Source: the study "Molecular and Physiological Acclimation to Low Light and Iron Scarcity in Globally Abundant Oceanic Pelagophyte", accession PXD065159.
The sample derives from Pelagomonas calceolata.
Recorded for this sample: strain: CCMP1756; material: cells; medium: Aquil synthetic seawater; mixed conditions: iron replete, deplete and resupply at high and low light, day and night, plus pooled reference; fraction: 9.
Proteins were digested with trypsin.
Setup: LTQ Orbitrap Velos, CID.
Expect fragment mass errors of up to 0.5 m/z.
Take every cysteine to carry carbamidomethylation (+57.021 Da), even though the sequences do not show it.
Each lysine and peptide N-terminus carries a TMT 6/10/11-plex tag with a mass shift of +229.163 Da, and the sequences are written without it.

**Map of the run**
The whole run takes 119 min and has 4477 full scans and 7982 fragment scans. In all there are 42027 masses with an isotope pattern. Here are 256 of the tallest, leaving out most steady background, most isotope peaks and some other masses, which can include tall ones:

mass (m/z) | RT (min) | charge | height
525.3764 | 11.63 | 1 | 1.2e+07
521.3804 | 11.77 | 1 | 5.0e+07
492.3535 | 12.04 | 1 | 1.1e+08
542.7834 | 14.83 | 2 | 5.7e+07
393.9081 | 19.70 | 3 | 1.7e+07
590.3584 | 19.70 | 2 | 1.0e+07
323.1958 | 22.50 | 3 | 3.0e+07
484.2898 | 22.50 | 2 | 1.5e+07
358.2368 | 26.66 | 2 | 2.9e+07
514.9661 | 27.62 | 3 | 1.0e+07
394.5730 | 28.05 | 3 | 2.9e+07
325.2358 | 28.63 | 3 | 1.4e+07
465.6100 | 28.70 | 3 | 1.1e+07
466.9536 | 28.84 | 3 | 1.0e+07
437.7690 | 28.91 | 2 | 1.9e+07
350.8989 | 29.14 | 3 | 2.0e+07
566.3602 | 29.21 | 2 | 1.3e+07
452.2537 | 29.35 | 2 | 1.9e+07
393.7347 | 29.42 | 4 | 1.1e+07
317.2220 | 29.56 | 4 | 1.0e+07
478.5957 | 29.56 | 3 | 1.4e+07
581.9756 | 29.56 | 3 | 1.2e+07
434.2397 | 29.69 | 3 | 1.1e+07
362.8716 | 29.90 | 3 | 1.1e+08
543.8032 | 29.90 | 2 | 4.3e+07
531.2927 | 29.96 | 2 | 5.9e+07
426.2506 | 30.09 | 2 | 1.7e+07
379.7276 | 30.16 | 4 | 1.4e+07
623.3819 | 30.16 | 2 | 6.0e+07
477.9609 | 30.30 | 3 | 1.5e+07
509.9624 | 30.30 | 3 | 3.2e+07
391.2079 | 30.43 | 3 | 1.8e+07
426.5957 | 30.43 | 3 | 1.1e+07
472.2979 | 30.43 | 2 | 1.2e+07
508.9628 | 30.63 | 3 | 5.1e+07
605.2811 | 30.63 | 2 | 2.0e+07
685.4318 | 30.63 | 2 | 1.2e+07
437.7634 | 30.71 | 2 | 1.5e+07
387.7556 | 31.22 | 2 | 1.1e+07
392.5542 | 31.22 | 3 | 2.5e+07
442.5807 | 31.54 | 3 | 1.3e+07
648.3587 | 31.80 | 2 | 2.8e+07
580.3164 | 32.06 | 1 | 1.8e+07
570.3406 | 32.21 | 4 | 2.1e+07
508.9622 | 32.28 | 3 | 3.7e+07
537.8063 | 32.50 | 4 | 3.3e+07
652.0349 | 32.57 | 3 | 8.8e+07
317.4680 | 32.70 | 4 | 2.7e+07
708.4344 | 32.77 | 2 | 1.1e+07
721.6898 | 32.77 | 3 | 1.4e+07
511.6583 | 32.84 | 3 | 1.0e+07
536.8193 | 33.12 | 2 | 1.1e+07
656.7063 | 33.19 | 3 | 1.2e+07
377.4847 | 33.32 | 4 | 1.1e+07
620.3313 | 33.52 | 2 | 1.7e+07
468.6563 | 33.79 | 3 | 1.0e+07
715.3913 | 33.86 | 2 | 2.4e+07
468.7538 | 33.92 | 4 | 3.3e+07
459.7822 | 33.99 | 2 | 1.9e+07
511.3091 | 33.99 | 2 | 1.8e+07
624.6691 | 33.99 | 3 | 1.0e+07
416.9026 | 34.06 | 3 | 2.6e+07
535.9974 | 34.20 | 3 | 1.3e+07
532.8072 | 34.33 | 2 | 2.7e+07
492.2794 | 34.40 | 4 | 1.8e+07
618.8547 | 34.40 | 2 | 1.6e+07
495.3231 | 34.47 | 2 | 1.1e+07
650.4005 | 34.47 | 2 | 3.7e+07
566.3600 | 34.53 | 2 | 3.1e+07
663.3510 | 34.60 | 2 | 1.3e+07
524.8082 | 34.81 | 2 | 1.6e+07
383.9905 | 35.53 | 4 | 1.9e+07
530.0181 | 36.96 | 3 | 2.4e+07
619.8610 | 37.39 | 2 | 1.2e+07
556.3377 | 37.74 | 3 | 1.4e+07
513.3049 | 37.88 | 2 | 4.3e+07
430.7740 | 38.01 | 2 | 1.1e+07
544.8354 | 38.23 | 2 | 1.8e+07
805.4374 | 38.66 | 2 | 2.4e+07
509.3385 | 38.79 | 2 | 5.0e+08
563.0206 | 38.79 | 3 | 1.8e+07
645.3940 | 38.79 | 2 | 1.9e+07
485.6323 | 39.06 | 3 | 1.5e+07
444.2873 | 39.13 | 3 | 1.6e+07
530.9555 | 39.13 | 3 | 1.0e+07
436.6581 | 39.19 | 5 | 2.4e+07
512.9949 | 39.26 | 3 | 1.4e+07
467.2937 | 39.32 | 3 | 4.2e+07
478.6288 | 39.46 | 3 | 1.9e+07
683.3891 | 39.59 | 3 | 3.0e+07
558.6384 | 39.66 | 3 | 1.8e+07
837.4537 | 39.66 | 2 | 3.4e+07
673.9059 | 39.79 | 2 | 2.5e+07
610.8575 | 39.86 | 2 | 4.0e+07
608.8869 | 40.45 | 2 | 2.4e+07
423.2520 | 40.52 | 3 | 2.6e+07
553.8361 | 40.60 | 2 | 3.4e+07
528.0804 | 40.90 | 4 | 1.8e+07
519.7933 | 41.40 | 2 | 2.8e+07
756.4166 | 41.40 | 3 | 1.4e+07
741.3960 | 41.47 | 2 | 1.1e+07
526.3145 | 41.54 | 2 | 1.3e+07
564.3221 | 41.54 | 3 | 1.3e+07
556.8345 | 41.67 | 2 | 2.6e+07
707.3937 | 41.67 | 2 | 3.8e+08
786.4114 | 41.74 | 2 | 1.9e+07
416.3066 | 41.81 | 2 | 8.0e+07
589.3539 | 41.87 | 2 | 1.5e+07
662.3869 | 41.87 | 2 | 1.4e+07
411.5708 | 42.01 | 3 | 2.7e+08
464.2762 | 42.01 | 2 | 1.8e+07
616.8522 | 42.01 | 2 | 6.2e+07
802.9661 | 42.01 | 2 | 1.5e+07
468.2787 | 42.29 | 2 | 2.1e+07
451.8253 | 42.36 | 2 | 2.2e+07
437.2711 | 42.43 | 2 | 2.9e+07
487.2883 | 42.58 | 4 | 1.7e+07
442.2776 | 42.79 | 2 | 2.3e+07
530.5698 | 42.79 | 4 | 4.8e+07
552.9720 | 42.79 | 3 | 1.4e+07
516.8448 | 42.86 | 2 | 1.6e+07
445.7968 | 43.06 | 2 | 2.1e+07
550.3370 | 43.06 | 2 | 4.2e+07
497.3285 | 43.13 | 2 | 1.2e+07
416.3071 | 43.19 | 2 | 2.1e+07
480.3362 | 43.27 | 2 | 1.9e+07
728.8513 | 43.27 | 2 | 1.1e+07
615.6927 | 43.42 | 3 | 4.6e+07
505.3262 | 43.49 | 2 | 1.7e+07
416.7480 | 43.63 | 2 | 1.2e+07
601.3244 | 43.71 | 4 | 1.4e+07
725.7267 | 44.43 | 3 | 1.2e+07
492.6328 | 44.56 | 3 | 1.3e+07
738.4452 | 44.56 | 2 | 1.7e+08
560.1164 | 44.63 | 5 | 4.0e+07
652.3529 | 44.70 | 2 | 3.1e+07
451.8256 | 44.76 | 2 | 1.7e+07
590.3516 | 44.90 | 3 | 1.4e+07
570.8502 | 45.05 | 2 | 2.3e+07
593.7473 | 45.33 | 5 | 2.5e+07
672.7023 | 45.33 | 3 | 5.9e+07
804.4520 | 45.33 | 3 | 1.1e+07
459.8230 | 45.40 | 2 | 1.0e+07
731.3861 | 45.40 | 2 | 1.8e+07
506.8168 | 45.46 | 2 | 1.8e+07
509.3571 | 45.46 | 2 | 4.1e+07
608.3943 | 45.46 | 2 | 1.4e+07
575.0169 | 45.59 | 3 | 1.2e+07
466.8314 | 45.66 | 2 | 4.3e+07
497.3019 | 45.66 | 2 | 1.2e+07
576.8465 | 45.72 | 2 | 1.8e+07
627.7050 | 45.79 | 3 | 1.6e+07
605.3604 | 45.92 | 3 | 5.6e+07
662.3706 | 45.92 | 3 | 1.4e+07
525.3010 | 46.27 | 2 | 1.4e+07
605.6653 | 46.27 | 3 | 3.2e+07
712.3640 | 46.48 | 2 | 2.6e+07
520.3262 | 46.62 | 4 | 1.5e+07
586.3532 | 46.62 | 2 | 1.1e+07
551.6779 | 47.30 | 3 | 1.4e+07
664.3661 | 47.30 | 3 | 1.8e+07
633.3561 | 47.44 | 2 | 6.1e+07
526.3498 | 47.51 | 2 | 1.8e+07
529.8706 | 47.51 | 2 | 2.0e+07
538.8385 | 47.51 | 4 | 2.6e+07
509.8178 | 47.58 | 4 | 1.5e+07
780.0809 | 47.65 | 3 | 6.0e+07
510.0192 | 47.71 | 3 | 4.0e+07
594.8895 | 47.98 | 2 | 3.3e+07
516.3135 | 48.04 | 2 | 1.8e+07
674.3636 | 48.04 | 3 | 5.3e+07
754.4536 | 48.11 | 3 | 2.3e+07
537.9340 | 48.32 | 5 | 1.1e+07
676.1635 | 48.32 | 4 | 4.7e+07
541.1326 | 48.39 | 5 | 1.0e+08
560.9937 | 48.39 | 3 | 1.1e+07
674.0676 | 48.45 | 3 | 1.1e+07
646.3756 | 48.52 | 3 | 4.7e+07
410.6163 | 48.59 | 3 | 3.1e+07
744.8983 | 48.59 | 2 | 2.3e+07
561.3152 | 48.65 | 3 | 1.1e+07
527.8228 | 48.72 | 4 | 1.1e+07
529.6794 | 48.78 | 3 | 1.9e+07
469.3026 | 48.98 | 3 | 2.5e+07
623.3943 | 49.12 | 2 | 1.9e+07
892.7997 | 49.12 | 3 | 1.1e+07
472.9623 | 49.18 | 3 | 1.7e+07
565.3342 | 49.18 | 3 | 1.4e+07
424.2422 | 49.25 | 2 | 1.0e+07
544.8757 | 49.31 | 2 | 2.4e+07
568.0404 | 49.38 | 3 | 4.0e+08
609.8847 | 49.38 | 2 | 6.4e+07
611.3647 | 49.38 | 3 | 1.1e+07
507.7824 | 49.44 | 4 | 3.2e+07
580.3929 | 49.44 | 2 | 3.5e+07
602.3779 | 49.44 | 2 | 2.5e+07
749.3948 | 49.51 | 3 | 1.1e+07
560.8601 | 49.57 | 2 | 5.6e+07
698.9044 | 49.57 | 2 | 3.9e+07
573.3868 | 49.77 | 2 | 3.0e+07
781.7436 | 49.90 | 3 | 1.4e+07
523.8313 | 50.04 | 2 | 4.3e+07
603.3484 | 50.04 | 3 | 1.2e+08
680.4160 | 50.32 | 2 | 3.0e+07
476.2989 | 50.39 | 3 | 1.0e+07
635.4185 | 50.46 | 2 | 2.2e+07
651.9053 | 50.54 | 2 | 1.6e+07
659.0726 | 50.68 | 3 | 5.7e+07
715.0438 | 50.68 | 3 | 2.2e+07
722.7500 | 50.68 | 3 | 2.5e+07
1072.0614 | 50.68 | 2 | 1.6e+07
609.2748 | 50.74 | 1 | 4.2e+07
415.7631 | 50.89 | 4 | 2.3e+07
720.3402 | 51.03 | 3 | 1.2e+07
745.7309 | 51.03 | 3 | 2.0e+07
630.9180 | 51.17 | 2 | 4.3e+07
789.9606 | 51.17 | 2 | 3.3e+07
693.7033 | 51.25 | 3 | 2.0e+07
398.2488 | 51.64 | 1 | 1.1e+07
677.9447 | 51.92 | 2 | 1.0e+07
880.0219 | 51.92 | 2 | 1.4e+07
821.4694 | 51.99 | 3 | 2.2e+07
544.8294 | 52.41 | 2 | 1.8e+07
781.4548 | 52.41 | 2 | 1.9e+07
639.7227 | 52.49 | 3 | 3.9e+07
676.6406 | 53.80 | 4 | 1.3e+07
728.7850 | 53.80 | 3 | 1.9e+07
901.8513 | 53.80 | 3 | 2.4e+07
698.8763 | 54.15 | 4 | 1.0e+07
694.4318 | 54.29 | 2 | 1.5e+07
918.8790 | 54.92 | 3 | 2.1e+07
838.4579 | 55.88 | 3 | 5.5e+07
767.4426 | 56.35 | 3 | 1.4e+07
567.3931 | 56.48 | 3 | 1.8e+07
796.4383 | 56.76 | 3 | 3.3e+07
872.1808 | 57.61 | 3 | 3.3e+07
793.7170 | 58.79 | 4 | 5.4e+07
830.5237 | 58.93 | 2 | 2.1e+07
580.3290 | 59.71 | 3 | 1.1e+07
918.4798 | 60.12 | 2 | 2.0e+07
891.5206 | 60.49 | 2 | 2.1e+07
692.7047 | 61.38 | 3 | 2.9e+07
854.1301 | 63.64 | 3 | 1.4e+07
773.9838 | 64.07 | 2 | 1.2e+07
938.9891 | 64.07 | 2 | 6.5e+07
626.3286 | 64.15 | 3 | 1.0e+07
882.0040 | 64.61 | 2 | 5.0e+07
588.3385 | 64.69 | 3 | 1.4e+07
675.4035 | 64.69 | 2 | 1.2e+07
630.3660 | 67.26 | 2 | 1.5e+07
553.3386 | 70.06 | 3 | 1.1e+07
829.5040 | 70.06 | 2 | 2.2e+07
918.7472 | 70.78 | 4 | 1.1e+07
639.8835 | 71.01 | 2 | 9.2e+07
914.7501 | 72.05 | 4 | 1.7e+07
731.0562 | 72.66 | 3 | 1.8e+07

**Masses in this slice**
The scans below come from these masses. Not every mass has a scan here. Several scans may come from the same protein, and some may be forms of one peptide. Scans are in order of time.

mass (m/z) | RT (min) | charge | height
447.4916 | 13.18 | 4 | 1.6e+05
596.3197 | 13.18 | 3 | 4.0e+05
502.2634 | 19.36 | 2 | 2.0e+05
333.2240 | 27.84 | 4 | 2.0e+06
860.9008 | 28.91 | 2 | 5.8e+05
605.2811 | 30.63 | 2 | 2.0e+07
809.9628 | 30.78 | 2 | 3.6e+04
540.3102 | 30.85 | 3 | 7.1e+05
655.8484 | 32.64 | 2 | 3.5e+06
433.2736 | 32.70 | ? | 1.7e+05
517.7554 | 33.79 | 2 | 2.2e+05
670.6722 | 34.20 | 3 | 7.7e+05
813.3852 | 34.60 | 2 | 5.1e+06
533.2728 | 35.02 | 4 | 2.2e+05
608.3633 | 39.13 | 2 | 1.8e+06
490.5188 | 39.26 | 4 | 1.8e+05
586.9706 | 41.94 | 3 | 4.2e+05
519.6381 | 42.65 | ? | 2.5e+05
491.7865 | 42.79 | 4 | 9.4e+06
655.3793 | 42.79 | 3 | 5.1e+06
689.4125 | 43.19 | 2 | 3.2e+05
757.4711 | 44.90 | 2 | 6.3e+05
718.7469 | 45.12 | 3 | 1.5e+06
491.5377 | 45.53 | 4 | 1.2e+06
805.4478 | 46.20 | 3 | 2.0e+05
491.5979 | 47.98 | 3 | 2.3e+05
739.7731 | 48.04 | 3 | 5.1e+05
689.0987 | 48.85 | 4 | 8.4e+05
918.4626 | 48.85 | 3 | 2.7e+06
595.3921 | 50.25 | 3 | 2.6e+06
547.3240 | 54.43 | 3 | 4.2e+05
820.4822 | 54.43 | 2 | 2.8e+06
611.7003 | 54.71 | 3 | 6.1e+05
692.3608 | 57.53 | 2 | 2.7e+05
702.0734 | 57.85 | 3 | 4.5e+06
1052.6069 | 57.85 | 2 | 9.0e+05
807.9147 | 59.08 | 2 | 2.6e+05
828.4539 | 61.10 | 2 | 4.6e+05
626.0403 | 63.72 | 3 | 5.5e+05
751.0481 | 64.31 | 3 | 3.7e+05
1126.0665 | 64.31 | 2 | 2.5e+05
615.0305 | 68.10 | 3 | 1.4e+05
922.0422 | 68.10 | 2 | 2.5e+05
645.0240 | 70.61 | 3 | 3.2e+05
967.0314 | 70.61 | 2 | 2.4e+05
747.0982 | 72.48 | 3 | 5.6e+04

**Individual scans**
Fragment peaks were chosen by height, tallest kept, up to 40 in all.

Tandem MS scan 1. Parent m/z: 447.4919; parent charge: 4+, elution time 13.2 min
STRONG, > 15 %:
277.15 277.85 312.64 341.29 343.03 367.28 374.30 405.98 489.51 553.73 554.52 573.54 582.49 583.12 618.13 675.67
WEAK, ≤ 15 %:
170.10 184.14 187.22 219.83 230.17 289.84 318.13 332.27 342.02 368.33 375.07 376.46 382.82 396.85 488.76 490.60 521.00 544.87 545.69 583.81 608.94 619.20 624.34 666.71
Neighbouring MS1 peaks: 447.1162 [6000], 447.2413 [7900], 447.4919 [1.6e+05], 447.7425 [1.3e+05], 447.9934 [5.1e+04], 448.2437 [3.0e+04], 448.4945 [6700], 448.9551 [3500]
Matched peaks: y1 (376.46), y4(2+) (374.30), y6(2+) (489.51), y7(2+) (553.73), y8(2+) (582.49), y9(2+) (618.13), y10(2+) (675.67), b1 (367.28), b1(2+) (184.14), b2(2+) (219.83), b3(2+) (277.15), b4 (624.34), b4(2+) (312.64), b5(2+) (341.29), b6(2+) (405.98), b8(2+) (521.00), y7-H2O(2+) (544.87), y8-H2O(2+) (573.54), b6-H2O(2+) (396.85), b1 M+1 (368.33)
Assignment: HADAGETEQSRK
Chance of being right: 0.99
Next best: none in contention

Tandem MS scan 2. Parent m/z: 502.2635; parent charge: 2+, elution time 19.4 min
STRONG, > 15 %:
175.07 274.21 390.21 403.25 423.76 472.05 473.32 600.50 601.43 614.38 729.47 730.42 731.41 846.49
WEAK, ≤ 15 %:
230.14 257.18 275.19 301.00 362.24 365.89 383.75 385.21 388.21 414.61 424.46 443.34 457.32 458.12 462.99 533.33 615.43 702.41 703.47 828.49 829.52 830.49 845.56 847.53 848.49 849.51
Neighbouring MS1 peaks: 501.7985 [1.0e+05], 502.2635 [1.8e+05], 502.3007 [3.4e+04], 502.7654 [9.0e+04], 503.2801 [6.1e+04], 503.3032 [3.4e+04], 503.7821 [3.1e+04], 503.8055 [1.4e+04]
Matched peaks: -
Assignment: not identified

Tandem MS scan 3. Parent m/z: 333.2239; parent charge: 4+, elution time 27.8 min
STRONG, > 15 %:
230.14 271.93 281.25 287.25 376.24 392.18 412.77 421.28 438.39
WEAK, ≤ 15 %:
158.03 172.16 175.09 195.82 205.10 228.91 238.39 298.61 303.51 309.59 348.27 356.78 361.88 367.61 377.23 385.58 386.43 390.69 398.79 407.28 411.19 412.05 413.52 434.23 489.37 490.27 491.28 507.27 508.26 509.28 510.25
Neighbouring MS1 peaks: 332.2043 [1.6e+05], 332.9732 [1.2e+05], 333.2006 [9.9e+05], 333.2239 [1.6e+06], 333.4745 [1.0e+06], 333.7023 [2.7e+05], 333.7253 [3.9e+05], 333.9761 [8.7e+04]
Matched peaks: y1 (376.24), y2 (489.37), b2(2+) (271.93), b4(2+) (356.78), b4(3+) (238.39), b5(2+) (421.28), b5(3+) (281.25), y1 M+1 (377.23), y2 M+1 (490.27)
Assignment: RRAVEIK
Chance of being right: 0.80
Next best: RRAVELK - 0.05; another sequence or form - 0.15
The I/L forms fit the peaks equally well.

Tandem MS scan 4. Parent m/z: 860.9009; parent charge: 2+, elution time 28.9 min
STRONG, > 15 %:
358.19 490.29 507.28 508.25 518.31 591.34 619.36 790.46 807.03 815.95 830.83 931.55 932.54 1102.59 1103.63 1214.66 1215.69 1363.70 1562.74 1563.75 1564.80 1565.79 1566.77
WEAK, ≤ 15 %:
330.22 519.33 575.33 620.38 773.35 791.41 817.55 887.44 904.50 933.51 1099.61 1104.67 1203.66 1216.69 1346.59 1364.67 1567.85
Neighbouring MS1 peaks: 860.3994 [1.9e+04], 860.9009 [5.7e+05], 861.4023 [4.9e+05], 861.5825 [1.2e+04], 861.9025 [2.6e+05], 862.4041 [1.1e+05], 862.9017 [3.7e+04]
Matched peaks: y4 (507.28), y7 (790.46), y8 (904.50), y10 (1102.59), y11 (1203.66), y12 (1363.70), b1 (358.19), b2 (518.31), b3 (619.36), b5 (817.55), b6 (931.55), b8 (1099.61), b9 (1214.66), y7-NH3 (773.35), y8-NH3 (887.44), y12-NH3 (1346.59), a3 (591.34), a1 or y3-NH3 (330.22), a2 or y4-NH3 (490.29), y4 M+1 (508.25), b2 M+1 (519.33), b3 M+1 (620.38), y7 M+1 (791.41), b6 M+1 (932.54), y10 M+1 (1103.63), b9 M+1 (1215.69), y12 M+1 (1364.67)
Assignment: QCTPTNPADCTAR
Chance of being right: 0.99
Next best: none in contention

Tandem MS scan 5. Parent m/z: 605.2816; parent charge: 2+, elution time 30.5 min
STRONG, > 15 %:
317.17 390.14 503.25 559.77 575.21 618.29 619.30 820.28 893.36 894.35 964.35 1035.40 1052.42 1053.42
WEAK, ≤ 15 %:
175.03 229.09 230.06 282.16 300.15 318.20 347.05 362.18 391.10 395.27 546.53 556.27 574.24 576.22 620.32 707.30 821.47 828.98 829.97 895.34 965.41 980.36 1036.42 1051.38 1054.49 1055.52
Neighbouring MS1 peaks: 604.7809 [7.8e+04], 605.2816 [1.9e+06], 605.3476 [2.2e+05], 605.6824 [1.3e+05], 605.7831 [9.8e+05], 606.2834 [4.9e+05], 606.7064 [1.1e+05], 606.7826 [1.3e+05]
Matched peaks: y1 (175.03), y3 (317.17), y6 (707.30), y7 (820.28), b1 (390.14), b2 (503.25), b3 (618.29), b5 (893.36), b6 (964.35), b7 (1035.40), y2-NH3 (229.09), y3-NH3 (300.15), y5-H2O (574.24), y5-NH3 (575.21), a1 (362.18), b1 M+1 (391.10), y5-NH3 M+1 (576.22), b3 M+1 (619.30), b5 M+1 (894.35), b6 M+1 (965.41), b7 M+1 (1036.42)
Assignment: CLDCDAAR
Chance of being right: 0.99
Next best: none in contention

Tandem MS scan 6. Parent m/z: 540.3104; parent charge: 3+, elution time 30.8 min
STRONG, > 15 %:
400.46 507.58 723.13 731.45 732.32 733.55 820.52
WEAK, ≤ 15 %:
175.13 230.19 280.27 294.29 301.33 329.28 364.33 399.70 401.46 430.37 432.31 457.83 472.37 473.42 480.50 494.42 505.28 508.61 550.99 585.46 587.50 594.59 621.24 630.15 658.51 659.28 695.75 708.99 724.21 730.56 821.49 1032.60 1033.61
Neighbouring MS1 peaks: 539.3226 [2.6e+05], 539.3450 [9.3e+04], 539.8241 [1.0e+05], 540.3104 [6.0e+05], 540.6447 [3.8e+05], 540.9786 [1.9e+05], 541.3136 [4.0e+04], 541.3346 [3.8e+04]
Matched peaks: y1 (175.13), y4 (432.31), y7 (733.55), y8 (820.52), y10 (1032.60), b1 (587.50), b1(2+) (294.29), b3(2+) (400.46), b5(2+) (494.42), b6(2+) (550.99), b7(2+) (594.59), b8(2+) (630.15), b9(2+) (658.51), b10(2+) (723.13), b7-H2O(2+) (585.46), y8 M+1 (821.49), y10 M+1 (1033.61)
Assignment: KPDSTLSAGER
Chance of being right: 0.99
Next best: none in contention

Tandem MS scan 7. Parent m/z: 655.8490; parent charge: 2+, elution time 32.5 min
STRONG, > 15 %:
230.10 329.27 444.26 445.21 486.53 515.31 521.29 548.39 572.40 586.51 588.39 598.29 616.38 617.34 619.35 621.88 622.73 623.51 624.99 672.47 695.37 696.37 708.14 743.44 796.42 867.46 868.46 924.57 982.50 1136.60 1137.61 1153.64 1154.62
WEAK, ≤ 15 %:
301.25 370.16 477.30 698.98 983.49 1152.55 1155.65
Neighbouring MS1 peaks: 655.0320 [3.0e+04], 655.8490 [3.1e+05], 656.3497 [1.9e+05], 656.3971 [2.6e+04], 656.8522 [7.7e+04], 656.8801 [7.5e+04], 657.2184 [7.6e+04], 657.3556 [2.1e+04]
Matched peaks: y5 (598.29), y6 (695.37), y7 (796.42), y8 (867.46), y9 (982.50), b1 (329.27), b2 (444.26), b3 (515.31), b4 (616.38), b7 (924.57), b9 (1136.60), y3-NH3 (370.16), a1 (301.25), a4 (588.39), b2 M+1 (445.21), b4 M+1 (617.34), y6 M+1 (696.37), y8 M+1 (868.46), y9 M+1 (983.49), b9 M+1 (1137.61)
Assignment: VDATPPNPDR
Chance of being right: 0.99
Next best: none in contention

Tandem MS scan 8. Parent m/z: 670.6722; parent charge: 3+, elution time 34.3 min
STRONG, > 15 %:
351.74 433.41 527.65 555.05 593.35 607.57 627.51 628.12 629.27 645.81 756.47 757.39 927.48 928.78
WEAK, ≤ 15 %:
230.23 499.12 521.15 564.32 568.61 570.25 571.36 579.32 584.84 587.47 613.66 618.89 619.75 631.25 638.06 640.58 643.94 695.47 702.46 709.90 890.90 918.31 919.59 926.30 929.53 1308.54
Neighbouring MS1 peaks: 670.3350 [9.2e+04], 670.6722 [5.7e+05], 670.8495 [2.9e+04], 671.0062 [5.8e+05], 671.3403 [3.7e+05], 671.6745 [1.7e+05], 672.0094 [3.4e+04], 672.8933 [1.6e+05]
Matched peaks: y2 (433.41), y3 (593.35), y4 (756.47), y8 (1308.54), b1 (587.47), b2 (702.46), b2(2+) (351.74), b5(2+) (570.25), b6(2+) (628.12), y7-H2O(2+) (564.32), y8-H2O(2+) (645.81), b6-H2O(2+) (618.89), y4 M+1 (757.39)
Assignment: KDYCNDYCGK
Chance of being right: 0.99
Next best: none in contention

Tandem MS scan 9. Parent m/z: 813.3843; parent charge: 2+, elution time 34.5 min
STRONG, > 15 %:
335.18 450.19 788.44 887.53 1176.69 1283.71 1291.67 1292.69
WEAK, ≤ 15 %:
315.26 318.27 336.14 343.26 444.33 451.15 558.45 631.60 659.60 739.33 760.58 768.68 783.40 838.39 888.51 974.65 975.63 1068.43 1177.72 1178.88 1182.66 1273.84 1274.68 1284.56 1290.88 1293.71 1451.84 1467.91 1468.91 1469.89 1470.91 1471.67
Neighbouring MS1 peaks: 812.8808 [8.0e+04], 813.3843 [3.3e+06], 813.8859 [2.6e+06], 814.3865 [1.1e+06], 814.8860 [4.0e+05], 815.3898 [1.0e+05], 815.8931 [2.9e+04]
Matched peaks: y2 (335.18), y3 (450.19), y6 (739.33), y7 (838.39), y9 (1068.43), y10 (1182.66), y11 (1283.71), b1 (343.26), b2 (444.33), b3 (558.45), b4 (659.60), b5 (788.44), b6 (887.53), b7 (974.65), b9 (1176.69), b10 (1291.67), b11 (1451.84), y2-NH3 (318.27), b10-H2O (1273.84), a1 (315.26), a5 (760.58), y3 M+1 (451.15), b6 M+1 (888.51), b7 M+1 (975.63), b9 M+1 (1177.72), y11 M+1 (1284.56), b10 M+1 (1292.69)
Assignment: LTNTEVSSDDCR
Chance of being right: 0.99
Next best: none in contention

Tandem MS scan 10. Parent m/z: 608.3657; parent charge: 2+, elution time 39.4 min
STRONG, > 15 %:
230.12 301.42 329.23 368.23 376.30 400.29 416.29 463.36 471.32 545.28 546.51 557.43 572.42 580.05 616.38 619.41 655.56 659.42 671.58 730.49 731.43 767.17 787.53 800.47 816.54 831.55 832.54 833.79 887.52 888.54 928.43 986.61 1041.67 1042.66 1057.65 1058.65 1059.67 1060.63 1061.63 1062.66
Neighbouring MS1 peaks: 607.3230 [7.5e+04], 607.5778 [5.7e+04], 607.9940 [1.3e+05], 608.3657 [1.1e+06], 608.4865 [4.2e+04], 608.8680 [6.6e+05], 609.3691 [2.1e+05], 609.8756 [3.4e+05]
Matched peaks: y5 (557.43), b3 (546.51), b4 (659.42), b5 (730.49), b6 (831.55), b8 (1041.67), b2-H2O (400.29), b5 M+1 (731.43), b6 M+1 (832.54), b8 M+1 (1042.66)
Assignment: STQLATPLR
Chance of being right: 0.99
Next best: none in contention

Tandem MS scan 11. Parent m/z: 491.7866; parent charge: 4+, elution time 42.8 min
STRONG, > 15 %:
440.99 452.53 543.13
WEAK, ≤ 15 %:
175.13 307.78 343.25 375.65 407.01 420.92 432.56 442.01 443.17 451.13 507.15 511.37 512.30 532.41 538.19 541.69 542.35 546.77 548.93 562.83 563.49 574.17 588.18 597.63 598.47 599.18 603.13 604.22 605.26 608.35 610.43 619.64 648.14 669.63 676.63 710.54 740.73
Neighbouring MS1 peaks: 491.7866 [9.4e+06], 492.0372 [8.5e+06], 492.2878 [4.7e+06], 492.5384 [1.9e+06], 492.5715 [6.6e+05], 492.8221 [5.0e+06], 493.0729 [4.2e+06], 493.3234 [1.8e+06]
Matched peaks: y1 (175.13), y5 (511.37), y6 (610.43), y8(2+) (440.99), y10(2+) (562.83), y11(2+) (619.64), b5(2+) (420.92), b7(2+) (543.13), b9(3+) (452.53), b14(3+) (597.63), b4-NH3 (710.54), y5 M+1 (512.30)
Assignment: VRELIEDNRVPAPAR
Chance of being right: 0.99
Next best: none in contention

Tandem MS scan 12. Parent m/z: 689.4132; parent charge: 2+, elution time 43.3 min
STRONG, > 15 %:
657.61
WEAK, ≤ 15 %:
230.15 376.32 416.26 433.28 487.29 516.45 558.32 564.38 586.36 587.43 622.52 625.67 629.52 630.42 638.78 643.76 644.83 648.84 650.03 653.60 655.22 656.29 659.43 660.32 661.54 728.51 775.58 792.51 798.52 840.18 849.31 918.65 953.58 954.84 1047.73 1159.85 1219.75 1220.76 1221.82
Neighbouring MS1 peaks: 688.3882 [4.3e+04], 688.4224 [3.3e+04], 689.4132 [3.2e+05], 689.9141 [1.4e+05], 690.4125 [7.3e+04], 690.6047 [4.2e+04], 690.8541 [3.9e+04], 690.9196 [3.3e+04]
Matched peaks: y1 (376.32), y2 (433.28), b3 (487.29), b4 (586.36), b6 (798.52), b4 M+1 (587.43)
Assignment: GEAVVLM(+15.99)GK
Chance of being right: 0.90
Next best: none in contention

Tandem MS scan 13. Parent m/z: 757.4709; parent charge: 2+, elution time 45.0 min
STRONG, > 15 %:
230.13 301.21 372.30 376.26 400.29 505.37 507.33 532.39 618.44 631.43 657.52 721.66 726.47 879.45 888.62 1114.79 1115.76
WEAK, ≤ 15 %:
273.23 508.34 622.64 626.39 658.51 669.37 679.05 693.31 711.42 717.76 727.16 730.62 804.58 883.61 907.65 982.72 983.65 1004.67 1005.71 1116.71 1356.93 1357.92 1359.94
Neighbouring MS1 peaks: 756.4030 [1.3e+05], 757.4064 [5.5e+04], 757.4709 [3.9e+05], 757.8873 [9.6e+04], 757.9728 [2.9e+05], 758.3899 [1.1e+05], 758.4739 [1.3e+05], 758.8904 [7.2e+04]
Matched peaks: y1 (376.26), y3 (532.39), y4 (631.43), y5 (730.62), y7 (888.62), y9 (1114.79), b1 (301.21), b2 (400.29), b4 (626.39), b7 (883.61), b8 (982.72), a1 (273.23), a2 (372.30), b8 M+1 (983.65), y9 M+1 (1115.76)
Assignment: AVPEGTVVGVK
Chance of being right: 0.99
Next best: none in contention

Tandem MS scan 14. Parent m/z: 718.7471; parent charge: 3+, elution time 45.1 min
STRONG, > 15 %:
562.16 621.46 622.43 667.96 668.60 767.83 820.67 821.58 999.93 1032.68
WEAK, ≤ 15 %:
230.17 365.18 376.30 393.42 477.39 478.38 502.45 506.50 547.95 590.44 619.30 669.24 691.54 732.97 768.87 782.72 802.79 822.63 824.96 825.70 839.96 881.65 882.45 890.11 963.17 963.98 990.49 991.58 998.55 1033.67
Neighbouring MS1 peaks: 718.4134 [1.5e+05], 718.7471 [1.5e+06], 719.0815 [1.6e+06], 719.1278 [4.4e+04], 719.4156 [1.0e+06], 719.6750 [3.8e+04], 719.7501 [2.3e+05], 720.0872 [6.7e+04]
Matched peaks: y1 (376.30), y2 (477.39), y3 (590.44), y4 (691.54), y5 (820.67), y7 (1032.68), y10(2+) (767.83), y11(2+) (824.96), b1 (393.42), b2 (506.50), b3 (621.46), b6(2+) (562.16), b8(2+) (667.96), b12(2+) (890.11), b3 M+1 (622.43), y5 M+1 (821.58), y7 M+1 (1033.67)
Assignment: YLDGSKPDETITK
Chance of being right: 0.99
Next best: none in contention

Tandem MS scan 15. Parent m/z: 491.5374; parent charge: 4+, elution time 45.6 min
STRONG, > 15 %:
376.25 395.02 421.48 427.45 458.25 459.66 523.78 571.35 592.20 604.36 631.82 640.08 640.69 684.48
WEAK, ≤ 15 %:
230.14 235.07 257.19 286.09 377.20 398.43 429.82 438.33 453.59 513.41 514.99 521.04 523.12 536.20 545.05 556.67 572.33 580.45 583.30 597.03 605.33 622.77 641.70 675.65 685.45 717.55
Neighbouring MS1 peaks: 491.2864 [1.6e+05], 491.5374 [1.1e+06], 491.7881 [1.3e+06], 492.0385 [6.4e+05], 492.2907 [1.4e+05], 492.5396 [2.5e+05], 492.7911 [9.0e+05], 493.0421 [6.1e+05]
Matched peaks: y1 (376.25), y2 (513.41), y2(2+) (257.19), y5(2+) (438.33), y7(2+) (523.78), y8(2+) (592.20), y8(3+) (395.02), y9(2+) (640.69), y9(3+) (427.45), b2 (458.25), b3 (571.35), b4 (684.48), b8(2+) (545.05), b10(2+) (675.65), y1 M+1 (377.20), b3 M+1 (572.33), b4 M+1 (685.45)
Assignment: NNLLPHAVFNTHK
Chance of being right: 0.99
Next best: none in contention

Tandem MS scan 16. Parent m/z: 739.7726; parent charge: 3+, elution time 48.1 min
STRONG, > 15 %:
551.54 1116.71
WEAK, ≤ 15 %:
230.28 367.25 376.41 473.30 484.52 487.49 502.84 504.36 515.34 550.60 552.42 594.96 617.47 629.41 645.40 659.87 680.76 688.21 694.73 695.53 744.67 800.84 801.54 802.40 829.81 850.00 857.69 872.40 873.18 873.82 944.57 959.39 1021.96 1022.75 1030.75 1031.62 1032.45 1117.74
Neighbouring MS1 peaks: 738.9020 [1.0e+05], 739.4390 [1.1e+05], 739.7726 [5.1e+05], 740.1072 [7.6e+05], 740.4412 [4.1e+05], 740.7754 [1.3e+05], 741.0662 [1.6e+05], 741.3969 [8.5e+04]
Matched peaks: y1 (376.41), y2 (504.36), y3 (617.47), y7(2+) (515.34), y8 (1116.71), y12(2+) (873.18), b3 (473.30), b7(2+) (551.54), b8(2+) (594.96), b11(2+) (744.67), b13(2+) (857.69), y8 M+1 (1117.74)
Assignment: AGDKVGN(+0.98)SEAVLLQK
Chance of being right: 0.95
Next best: none in contention

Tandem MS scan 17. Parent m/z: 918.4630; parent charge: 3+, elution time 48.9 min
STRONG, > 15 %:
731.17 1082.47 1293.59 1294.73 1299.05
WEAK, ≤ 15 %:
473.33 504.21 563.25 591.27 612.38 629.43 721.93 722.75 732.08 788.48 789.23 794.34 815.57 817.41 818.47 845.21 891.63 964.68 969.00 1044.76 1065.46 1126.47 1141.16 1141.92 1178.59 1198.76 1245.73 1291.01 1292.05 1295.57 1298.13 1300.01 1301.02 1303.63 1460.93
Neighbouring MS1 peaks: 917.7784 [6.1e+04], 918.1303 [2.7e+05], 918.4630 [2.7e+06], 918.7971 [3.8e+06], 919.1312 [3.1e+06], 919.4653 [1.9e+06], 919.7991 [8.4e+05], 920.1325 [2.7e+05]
Matched peaks: y2 (473.33), y3 (629.43), y4 (815.57), y6 (1044.76), y8 (1245.73), y11 (1460.93), y11(2+) (731.17), y12(2+) (788.48), y13(2+) (845.21), y15(2+) (969.00), y17(2+) (1082.47), b2 (504.21), b3 (591.27), b5 (817.41), b7 (1065.46), b8 (1178.59), b9 (1293.59), b18(2+) (1141.16), y3-NH3 (612.38), a3 (563.25), y11-H2O(2+) or y17(3+) (721.93), b5 M+1 (818.47), b9 M+1 (1294.73)
Assignment: CNSPEFTLDGGTSNTQWRPK
Chance of being right: 0.99
Next best: none in contention

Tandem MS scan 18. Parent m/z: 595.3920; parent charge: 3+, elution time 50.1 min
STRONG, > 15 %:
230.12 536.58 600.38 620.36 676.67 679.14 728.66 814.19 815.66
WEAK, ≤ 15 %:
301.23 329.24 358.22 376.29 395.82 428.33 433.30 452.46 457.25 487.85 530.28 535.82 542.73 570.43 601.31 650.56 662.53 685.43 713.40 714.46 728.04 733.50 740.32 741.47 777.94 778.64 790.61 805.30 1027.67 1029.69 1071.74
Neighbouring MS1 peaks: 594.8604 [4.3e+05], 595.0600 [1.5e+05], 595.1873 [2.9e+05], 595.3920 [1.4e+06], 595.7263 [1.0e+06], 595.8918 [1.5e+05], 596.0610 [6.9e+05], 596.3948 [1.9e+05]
Matched peaks: y1 (376.29), y2 (433.30), y3 (790.61), y4(2+) (452.46), y5(2+) (487.85), y6 (1071.74), y6(2+) (536.58), y8(2+) (650.56), y9(2+) (679.14), y10(2+) (728.66), b1 (329.24), b2 (428.33), b4 (600.38), b5 (713.40), b9(2+) (676.67), a1 (301.23), a3 (457.25), b4 M+1 (601.31), b5 M+1 (714.46)
Assignment: VVGDLPALKGK
Chance of being right: 0.99
Next best: none in contention

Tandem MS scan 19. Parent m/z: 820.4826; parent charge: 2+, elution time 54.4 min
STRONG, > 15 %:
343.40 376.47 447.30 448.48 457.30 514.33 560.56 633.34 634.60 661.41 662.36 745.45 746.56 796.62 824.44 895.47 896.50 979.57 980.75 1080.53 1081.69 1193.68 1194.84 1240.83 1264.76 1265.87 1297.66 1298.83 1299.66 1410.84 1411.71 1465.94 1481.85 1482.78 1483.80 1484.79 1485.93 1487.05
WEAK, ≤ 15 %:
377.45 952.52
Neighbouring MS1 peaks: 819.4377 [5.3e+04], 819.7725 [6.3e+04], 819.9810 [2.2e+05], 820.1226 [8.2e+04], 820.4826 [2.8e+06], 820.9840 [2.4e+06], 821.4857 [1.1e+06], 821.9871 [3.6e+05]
Matched peaks: y1 (376.47), y2 (447.30), y3 (560.56), y5 (745.45), y7 (979.57), y10 (1240.83), y11 (1297.66), b1 (343.40), b3 (457.30), b4 (514.33), b5 (661.41), b6 (824.44), b7 (895.47), b8 (952.52), b9 (1080.53), b10 (1193.68), b11 (1264.76), y1 M+1 (377.45), y2 M+1 (448.48), b5 M+1 (662.36), y5 M+1 (746.56), b7 M+1 (896.50), y7 M+1 (980.75), b9 M+1 (1081.69), b10 M+1 (1194.84), b11 M+1 (1265.87), y11 M+1 (1298.83)
Assignment: LGGGFYAGQLAK
Chance of being right: 0.99
Next best: none in contention

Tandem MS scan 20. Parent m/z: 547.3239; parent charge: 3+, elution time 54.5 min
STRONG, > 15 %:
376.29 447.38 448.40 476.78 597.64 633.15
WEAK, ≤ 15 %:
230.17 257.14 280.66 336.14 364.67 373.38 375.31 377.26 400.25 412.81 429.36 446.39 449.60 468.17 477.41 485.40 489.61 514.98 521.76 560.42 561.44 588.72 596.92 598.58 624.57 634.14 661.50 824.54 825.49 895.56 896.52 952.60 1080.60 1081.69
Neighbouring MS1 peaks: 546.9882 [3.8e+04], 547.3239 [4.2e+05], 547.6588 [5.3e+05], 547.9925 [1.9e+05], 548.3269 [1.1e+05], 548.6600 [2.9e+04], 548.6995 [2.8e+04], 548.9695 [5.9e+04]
The same neutral mass as scan 19, at another charge and at about the same time. The peaks in common include that scan's b5, b6, b7, b8, b9, y1, y2 and y3.
Matched peaks: y1 (376.29), y2 (447.38), y3 (560.42), b5 (661.50), b6 (824.54), b6(2+) (412.81), b7 (895.56), b8 (952.60), b8(2+) (476.78), b9 (1080.60), b10(2+) (597.64), b11(2+) (633.15), y1 M+1 (377.26), y3 M+1 (561.44), b6 M+1 (825.49), b7 M+1 (896.52), b9 M+1 (1081.69)
Assignment: LGGGFYAGQLAK
Chance of being right: 0.99
Next best: none in contention

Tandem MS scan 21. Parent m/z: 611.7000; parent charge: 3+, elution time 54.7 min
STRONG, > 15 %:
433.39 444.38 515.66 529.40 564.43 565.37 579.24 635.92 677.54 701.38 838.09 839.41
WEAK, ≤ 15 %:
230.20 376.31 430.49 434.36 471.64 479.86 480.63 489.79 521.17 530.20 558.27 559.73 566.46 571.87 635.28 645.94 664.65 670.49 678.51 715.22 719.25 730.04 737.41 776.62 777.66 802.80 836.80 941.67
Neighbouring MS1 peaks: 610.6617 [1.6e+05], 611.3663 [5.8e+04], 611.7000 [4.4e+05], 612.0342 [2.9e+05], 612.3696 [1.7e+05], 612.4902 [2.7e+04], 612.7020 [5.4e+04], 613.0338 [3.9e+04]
Matched peaks: y1 (376.31), y2 (433.39), y3 (564.43), y4 (677.54), y5 (776.62), y12(2+) (737.41), b6(2+) (444.38), b7(2+) (479.86), b9(2+) (579.24), b7-NH3 (941.67), b8(2+) or y8-H2O(2+) (529.40), y2 M+1 (434.36), y4 M+1 (678.51), y5 M+1 (777.66)
Assignment: MALRGEAVVLMGK
Chance of being right: 0.99
Next best: none in contention

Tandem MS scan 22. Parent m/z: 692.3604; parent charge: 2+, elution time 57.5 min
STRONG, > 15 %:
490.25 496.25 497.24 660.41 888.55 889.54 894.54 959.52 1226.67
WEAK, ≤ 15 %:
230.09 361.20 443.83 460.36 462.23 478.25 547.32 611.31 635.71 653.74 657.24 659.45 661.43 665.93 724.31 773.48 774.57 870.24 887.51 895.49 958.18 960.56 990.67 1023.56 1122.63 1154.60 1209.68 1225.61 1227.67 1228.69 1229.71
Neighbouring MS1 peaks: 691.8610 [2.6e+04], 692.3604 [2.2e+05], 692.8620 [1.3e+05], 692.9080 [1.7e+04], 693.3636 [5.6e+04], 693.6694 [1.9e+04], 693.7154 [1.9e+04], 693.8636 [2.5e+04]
Matched peaks: y4 (496.25), y5 (611.31), y6 (724.31), y8 (894.54), y9 (1023.56), b1 (361.20), b2 (490.25), b3 (547.32), b4 (660.41), b5 (773.48), b6 (888.55), b7 (959.52), b8 (1122.63), b9 (1209.68), y4-H2O (478.25), a2 (462.23), y4 M+1 (497.24), b4 M+1 (661.43), b5 M+1 (774.57), b6 M+1 (889.54), y8 M+1 (895.49), b7 M+1 (960.56)
Assignment: MEGLLDAYSR
Chance of being right: 0.99
Next best: none in contention

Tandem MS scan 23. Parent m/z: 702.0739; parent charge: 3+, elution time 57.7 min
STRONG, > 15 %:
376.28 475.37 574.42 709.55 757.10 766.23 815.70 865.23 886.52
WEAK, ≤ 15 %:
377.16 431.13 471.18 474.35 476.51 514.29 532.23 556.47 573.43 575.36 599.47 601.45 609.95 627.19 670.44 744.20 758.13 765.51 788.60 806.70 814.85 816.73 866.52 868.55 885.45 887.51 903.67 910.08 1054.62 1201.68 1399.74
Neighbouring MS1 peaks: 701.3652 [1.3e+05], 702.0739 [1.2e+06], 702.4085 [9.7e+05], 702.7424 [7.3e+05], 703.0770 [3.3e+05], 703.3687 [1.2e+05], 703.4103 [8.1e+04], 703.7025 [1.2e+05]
Matched peaks: y1 (376.28), y2 (475.37), y3 (574.42), y5 (788.60), y6 (903.67), y9(2+) (609.95), b4 (599.47), b5 (670.44), b7 (886.52), b9 (1054.62), b10 (1201.68), b10(2+) (601.45), b12(2+) (709.55), b13(2+) (766.23), b14(2+) (815.70), b15(2+) (865.23), y3-H2O (556.47), b7-H2O (868.55), b13-H2O(2+) (757.10), b14-H2O(2+) (806.70), y1 M+1 (377.16), y2 M+1 (476.51), y3 M+1 (575.36), b7 M+1 (887.51)
Assignment: AGIQASEPAFDTIVVK
Chance of being right: 0.99
Next best: none in contention

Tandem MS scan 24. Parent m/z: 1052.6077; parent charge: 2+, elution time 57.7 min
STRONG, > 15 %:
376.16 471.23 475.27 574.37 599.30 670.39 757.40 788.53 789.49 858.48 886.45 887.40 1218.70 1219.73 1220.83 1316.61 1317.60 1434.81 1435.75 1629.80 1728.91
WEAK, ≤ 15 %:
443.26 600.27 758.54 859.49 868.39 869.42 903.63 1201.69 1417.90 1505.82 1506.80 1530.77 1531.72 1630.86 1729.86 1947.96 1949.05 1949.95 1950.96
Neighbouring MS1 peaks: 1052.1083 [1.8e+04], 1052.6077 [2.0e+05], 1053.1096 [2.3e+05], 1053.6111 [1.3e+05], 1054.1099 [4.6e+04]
The same neutral mass as scan 23, in a different charge state and at about the same time. Recurring here: that scan's b4, b5, b7, y1, y2, y3, y5 and y6.
Matched peaks: y1 (376.16), y2 (475.27), y3 (574.37), y5 (788.53), y6 (903.63), y9 (1218.70), y11 (1434.81), y12 (1505.82), b3 (471.23), b4 (599.30), b5 (670.39), b6 (757.40), b7 (886.45), b11 (1316.61), b13 (1530.77), b14 (1629.80), b15 (1728.91), b7-H2O (868.39), a3 (443.26), a7 (858.48), b10 or y9-NH3 (1201.69), b4 M+1 (600.27), b6 M+1 (758.54), y5 M+1 (789.49), b7 M+1 (887.40), y9 M+1 (1219.73), b11 M+1 (1317.60), y11 M+1 (1435.75), y12 M+1 (1506.80), b13 M+1 (1531.72), b14 M+1 (1630.86), b15 M+1 (1729.86)
Assignment: AGIQASEPAFDTIVVK
Chance of being right: 0.99
Next best: none in contention

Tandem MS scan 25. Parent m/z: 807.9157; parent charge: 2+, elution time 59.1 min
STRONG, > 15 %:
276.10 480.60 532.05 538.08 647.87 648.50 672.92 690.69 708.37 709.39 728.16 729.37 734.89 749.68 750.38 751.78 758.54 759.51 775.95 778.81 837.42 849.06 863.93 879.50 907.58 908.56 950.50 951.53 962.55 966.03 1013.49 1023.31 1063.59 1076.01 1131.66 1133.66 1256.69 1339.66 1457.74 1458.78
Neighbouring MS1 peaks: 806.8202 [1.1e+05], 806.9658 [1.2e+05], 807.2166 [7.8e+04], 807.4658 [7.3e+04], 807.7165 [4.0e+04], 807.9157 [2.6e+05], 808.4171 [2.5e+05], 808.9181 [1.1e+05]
Matched peaks: y2 (276.10), y7 (907.58), y10 (1256.69), b4 (708.37), b5 (837.42), b6 (950.50), b7 (1063.59), b9 (1339.66), b4 M+1 (709.39), y7 M+1 (908.56), b6 M+1 (951.53)
Assignment: EAYDELIFETR
Chance of being right: 0.99
Next best: none in contention

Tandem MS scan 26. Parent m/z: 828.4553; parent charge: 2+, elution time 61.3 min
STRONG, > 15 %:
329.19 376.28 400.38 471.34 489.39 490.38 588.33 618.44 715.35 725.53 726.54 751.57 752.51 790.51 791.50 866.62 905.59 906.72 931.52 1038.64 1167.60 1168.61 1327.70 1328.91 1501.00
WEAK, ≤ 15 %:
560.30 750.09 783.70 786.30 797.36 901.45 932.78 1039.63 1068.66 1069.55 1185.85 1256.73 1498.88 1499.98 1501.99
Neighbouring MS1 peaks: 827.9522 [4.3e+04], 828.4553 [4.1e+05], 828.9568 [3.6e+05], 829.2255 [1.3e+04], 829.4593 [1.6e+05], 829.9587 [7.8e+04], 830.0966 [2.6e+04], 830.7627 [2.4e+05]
Matched peaks: y1 (376.28), y2 (489.39), y4 (751.57), y5 (866.62), y7 (1038.64), y8 (1185.85), y9 (1256.73), y10 (1327.70), b1 (329.19), b2 (400.38), b3 (471.34), b4 (618.44), b6 (790.51), b7 (905.59), b9 (1167.60), y2 M+1 (490.38), y4 M+1 (752.51), b6 M+1 (791.50), b7 M+1 (906.72), y7 M+1 (1039.63), b9 M+1 (1168.61)
Assignment: VAAFGDDFDLK
Chance of being right: 0.99
Next best: none in contention

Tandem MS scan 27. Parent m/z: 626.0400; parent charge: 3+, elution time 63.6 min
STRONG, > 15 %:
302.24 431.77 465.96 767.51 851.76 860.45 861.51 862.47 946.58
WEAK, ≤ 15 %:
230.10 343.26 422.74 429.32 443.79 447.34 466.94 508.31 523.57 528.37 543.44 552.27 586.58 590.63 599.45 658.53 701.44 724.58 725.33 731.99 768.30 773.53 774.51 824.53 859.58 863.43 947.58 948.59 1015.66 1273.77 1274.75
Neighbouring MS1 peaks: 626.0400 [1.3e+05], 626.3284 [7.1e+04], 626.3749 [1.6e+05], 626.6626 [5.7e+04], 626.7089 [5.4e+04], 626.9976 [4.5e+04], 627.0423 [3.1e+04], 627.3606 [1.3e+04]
Matched peaks: y3(2+) (302.24), y6(2+) (465.96), y7(2+) (523.57), y11(2+) (731.99), y12(2+) (767.51), b1 (343.26), b3 (528.37), b7 (946.58), b10 (1273.77), b12(2+) (851.76), y4-NH3 (701.44), a4 (599.45), b7 M+1 (947.58), b10 M+1 (1274.75)
Assignment: IANVFGDLVDAKR
Chance of being right: 0.99
Next best: none in contention

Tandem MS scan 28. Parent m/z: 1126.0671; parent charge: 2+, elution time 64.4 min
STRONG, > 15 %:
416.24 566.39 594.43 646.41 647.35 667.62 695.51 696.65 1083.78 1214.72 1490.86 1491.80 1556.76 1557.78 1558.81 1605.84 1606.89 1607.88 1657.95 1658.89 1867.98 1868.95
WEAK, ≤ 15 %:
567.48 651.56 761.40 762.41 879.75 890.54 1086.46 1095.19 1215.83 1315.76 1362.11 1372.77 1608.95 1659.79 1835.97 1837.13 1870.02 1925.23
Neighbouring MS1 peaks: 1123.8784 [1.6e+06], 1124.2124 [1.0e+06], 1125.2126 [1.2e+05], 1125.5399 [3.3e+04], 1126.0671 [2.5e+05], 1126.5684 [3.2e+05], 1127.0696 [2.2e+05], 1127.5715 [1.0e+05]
Matched peaks: y4 (416.24), y6 (646.41), y7 (761.40), y8 (890.54), y11 (1315.76), y12 (1372.77), y14 (1556.76), y15 (1657.95), y17 (1867.98), b4 (594.43), b5 (695.51), b7 (879.75), b9 (1083.78), b10 (1214.72), b12 (1490.86), b13 (1605.84), b15 (1835.97), a4 (566.39), a5 (667.62), y6 M+1 (647.35), b5 M+1 (696.65), b10 M+1 (1215.83), b12 M+1 (1491.80), y14 M+1 (1557.78), b13 M+1 (1606.89), y15 M+1 (1658.89), y17 M+1 (1868.95)
Assignment: PGPITPSGFMFEDTEGLAR
Chance of being right: 0.99
Next best: none in contention

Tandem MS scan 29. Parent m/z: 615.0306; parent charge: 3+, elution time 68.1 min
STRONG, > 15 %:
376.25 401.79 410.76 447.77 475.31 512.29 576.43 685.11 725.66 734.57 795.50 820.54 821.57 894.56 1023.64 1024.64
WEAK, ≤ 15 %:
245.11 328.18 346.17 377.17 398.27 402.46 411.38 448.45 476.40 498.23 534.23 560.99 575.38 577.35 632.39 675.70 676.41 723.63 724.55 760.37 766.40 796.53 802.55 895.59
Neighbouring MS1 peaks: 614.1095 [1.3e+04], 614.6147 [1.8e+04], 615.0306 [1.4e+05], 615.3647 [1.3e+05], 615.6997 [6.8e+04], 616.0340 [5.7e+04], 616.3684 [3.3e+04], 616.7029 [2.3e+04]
Matched peaks: y1 (376.25), y3 (576.43), y4 (723.63), y5 (820.54), y5(2+) (410.76), b4 (632.39), b5 (795.50), b5(2+) (398.27), b6 (894.56), b6(2+) (447.77), b7 (1023.64), b7(2+) (512.29), b8(2+) (560.99), b10(2+) (685.11), b11(2+) (734.57), y5-H2O (802.55), b11-H2O(2+) (725.66), y2 or y6(2+) (475.31), y1 M+1 (377.17), y3 M+1 (577.35), b5 M+1 (796.53), y5 M+1 (821.57), b6 M+1 (895.59), b7 M+1 (1024.64)
Assignment: VVGFYVEPFTVK
Chance of being right: 0.99
Next best: none in contention

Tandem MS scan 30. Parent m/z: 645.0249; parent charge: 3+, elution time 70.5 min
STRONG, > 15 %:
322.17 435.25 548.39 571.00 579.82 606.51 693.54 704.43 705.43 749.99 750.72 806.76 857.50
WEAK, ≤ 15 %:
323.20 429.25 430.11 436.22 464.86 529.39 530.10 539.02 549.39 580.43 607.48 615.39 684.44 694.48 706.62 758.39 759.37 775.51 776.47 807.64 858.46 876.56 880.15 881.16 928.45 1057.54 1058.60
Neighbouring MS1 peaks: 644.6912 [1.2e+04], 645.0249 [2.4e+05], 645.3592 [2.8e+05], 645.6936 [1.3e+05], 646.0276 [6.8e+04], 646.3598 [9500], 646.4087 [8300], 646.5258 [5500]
Matched peaks: y2 (322.17), y3 (435.25), y4 (548.39), y6 (704.43), y7 (775.51), y8 (876.56), y10(2+) (539.02), b3 (529.39), b6 (758.39), b7 (857.50), b7(2+) (429.25), b8 (928.45), b8(2+) (464.86), b9 (1057.54), b11(2+) (615.39), b13(2+) (693.54), b14(2+) (749.99), b15(2+) (806.76), b16(2+) (880.15), y10-H2O (1058.60), b10-H2O(2+) (571.00), b11-H2O(2+) (606.51), y3 M+1 (436.22), y4 M+1 (549.39), y6 M+1 (705.43), y7 M+1 (776.47), b7 M+1 (858.46)
Assignment: DALGDGVAETAGVILFR
Chance of being right: 0.99
Next best: none in contention

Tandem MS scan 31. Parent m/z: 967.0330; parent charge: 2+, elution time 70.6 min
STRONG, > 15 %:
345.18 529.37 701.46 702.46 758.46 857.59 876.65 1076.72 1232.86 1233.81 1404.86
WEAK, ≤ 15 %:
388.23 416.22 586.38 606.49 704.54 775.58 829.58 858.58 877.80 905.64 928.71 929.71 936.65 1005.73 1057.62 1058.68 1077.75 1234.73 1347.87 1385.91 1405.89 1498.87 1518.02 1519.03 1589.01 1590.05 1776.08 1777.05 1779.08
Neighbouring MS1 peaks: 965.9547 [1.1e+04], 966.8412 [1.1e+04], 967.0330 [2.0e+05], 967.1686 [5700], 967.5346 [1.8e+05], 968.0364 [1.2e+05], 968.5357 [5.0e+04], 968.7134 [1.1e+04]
The same neutral mass as scan 30, at another charge and at about the same time. The peaks in common include scan 30's b3, b6, b7, b8, b9, y6, y7 and y8.
Matched peaks: y6 (704.54), y7 (775.58), y8 (876.65), y9 (1005.73), y10 (1076.72), y12 (1232.86), y13 (1347.87), y14 (1404.86), y15 (1518.02), y16 (1589.01), b1 (345.18), b2 (416.22), b3 (529.37), b4 (586.38), b5 (701.46), b6 (758.46), b7 (857.59), b8 (928.71), b9 (1057.62), b13 (1385.91), b14 (1498.87), a2 (388.23), a7 (829.58), b5 M+1 (702.46), y8 M+1 (877.80), b8 M+1 (929.71), y10 M+1 (1077.75), y12 M+1 (1233.81), y14 M+1 (1405.89), y15 M+1 (1519.03), y16 M+1 (1590.05)
Assignment: DALGDGVAETAGVILFR
Chance of being right: 0.99
Next best: none in contention

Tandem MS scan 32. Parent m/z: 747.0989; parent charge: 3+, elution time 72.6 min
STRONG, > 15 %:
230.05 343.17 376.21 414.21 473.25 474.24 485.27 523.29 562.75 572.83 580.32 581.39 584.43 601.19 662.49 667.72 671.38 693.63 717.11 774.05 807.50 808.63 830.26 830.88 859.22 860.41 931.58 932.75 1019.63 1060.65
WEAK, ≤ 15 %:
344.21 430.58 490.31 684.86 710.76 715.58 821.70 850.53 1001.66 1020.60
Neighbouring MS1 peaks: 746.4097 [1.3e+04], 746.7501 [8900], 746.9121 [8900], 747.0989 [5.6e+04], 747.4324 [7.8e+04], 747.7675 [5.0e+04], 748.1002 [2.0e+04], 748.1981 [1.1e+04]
Matched peaks: y1 (376.21), y2 (523.29), y3 (580.32), y6 (807.50), b4 (584.43), b7 (931.58), b8 (1060.65), b11(2+) (667.72), b12(2+) (717.11), b14(2+) (774.05), b15(2+) (830.88), b16(2+) (859.22), b17(2+) (932.75), b15-H2O(2+) (821.70), a3 (485.27), y6 M+1 (808.63)
Assignment: VIAAYLAETGDVGGLGFK
Chance of being right: 0.99
Next best: none in contention

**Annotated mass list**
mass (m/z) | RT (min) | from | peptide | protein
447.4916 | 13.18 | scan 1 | HADAGETEQSRK | Uncharacterized protein (A0A7S4EC29)
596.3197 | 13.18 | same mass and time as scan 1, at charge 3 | HADAGETEQSRK | Uncharacterized protein (A0A7S4EC29)
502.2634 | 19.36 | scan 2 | unknown | -
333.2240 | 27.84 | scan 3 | RRAVEIK (I or L uncertain) | Uncharacterized protein (A0A8J2SKX8)
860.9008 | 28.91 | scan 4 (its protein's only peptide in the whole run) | QCTPTNPADCTAR | Uncharacterized protein (A0A8J2SXW6) (rests on one peptide)
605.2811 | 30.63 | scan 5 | CLDCDAAR | LNR domain-containing protein (A0A8J2SX39)
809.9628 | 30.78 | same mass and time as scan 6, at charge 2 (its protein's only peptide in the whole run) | KPDSTLSAGER | Mitochondrial import inner membrane translocase subunit (A0A8J2T0W3) (rests on one peptide)
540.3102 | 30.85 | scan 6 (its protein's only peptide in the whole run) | KPDSTLSAGER | Mitochondrial import inner membrane translocase subunit (A0A8J2T0W3) (rests on one peptide)
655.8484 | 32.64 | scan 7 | VDATPPNPDR | Uncharacterized protein (A0A7S4EC29)
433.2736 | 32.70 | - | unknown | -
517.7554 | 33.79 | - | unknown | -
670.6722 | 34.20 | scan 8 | KDYCNDYCGK | LNR domain-containing protein (A0A8J2SX39)
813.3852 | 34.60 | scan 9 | LTNTEVSSDDCR | Uncharacterized protein (A0A7S4EC29)
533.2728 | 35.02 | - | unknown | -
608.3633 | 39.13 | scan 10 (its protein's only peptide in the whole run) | STQLATPLR | DNA replication licensing factor MCM5 (A0A8J2SFB0) (rests on one peptide)
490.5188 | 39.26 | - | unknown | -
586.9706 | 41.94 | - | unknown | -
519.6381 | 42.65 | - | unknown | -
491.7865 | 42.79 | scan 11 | VRELIEDNRVPAPAR | Large ribosomal subunit protein uL10-like insertion domain-containing protein (A0A7S4ECC4)
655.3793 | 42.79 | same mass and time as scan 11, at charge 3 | VRELIEDNRVPAPAR | Large ribosomal subunit protein uL10-like insertion domain-containing protein (A0A7S4ECC4)
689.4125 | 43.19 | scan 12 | GEAVVLM(+15.99)GK | Large ribosomal subunit protein uL10-like insertion domain-containing protein (A0A7S4ECC4)
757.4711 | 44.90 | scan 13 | AVPEGTVVGVK | Nicotinamide phosphoribosyltransferase (A0A8J2SQM0)
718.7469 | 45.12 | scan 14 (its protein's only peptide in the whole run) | YLDGSKPDETITK | Prolyl endopeptidase (A0A8J2SMU2) (rests on one peptide)
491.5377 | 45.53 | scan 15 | NNLLPHAVFNTHK | Glycine cleavage system P protein (A0A7S4A344)
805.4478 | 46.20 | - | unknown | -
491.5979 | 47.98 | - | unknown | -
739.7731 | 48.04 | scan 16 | AGDKVGN(+0.98)SEAVLLQK | Large ribosomal subunit protein uL10-like insertion domain-containing protein (A0A7S4ECC4)
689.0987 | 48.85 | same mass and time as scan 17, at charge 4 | CNSPEFTLDGGTSNTQWRPK | LNR domain-containing protein (A0A8J2SX39)
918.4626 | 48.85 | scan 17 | CNSPEFTLDGGTSNTQWRPK | LNR domain-containing protein (A0A8J2SX39)
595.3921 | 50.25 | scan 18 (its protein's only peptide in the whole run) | VVGDLPALKGK | ribose-5-phosphate isomerase (A0A7S4E9G0) (rests on one peptide)
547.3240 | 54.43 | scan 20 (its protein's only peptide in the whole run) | LGGGFYAGQLAK | Nucleoside-diphosphate kinase (A0A7S3ZWN5) (rests on one peptide)
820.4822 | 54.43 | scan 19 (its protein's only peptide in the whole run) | LGGGFYAGQLAK | Nucleoside-diphosphate kinase (A0A7S3ZWN5) (rests on one peptide)
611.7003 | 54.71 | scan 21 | MALRGEAVVLMGK | Large ribosomal subunit protein uL10-like insertion domain-containing protein (A0A7S4ECC4)
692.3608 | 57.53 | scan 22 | MEGLLDAYSR | Large ribosomal subunit protein uL10-like insertion domain-containing protein (A0A7S4ECC4)
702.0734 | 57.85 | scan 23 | AGIQASEPAFDTIVVK | Glycine cleavage system P protein (A0A7S4A344)
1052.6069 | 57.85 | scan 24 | AGIQASEPAFDTIVVK | Glycine cleavage system P protein (A0A7S4A344)
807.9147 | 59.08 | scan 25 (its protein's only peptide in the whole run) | EAYDELIFETR | N-acetyltransferase domain-containing protein (A0A7S4A3Q0) (rests on one peptide)
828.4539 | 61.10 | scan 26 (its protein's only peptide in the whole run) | VAAFGDDFDLK | Uncharacterized protein (A0A8J2SEL4) (rests on one peptide)
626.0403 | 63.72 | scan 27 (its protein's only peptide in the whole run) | IANVFGDLVDAKR | Mitogen-activated protein kinase (A0A8J2WYE0) (rests on one peptide)
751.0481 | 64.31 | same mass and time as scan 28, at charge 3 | PGPITPSGFMFEDTEGLAR | a variant or close relative of Uncharacterized protein (A0A8J2SKX8)
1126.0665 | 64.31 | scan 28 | PGPITPSGFMFEDTEGLAR | a variant or close relative of Uncharacterized protein (A0A8J2SKX8)
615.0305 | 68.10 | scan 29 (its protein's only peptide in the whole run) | VVGFYVEPFTVK | Transmembrane 9 superfamily member (A0A8J2SYF7) (rests on one peptide)
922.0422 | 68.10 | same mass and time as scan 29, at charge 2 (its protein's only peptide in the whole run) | VVGFYVEPFTVK | Transmembrane 9 superfamily member (A0A8J2SYF7) (rests on one peptide)
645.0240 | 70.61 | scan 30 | DALGDGVAETAGVILFR | Globin domain-containing protein (A0A8J2T2C1)
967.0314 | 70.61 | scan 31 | DALGDGVAETAGVILFR | Globin domain-containing protein (A0A8J2T2C1)
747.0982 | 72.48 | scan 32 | VIAAYLAETGDVGGLGFK | Nicotinamide phosphoribosyltransferase (A0A8J2SQM0)

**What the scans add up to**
- Scans 1, 7 and 9: 3 peptides of Uncharacterized protein (PCAL00307_LOCUS18483, A0A7S4EC29). These scans cover residues 238-249, 357-368 and 377-386 of its 617 residues.
- Scans 3 and 28: 2 peptides of Uncharacterized protein (PECAL_2P28210, A0A8J2SKX8) or of its close relatives.
- Scans 5, 8 and 17: 3 peptides of LNR domain-containing protein (PECAL_5P07830, A0A8J2SX39). These scans cover residues 379-398, 781-788 and 1109-1118 of its 1125 residues.
- Scans 11, 12, 16, 21 and 22: 5 peptides of Large ribosomal subunit protein uL10-like insertion domain-containing protein (PCAL00307_LOCUS18985, A0A7S4ECC4). These scans cover residues 23-32, 51-63, 106-120 and 171-185 of its 329 residues.
- Scans 13 and 32: 2 peptides of Nicotinamide phosphoribosyltransferase (PECAL_3P25120, A0A8J2SQM0). These scans cover residues 102-112 and 155-172 of its 496 residues.
- Scans 15, 23 and 24: 2 peptides of Glycine cleavage system P protein (PCAL00307_LOCUS17390, A0A7S4A344). These scans cover residues 427-442 and 508-520 of its 1001 residues.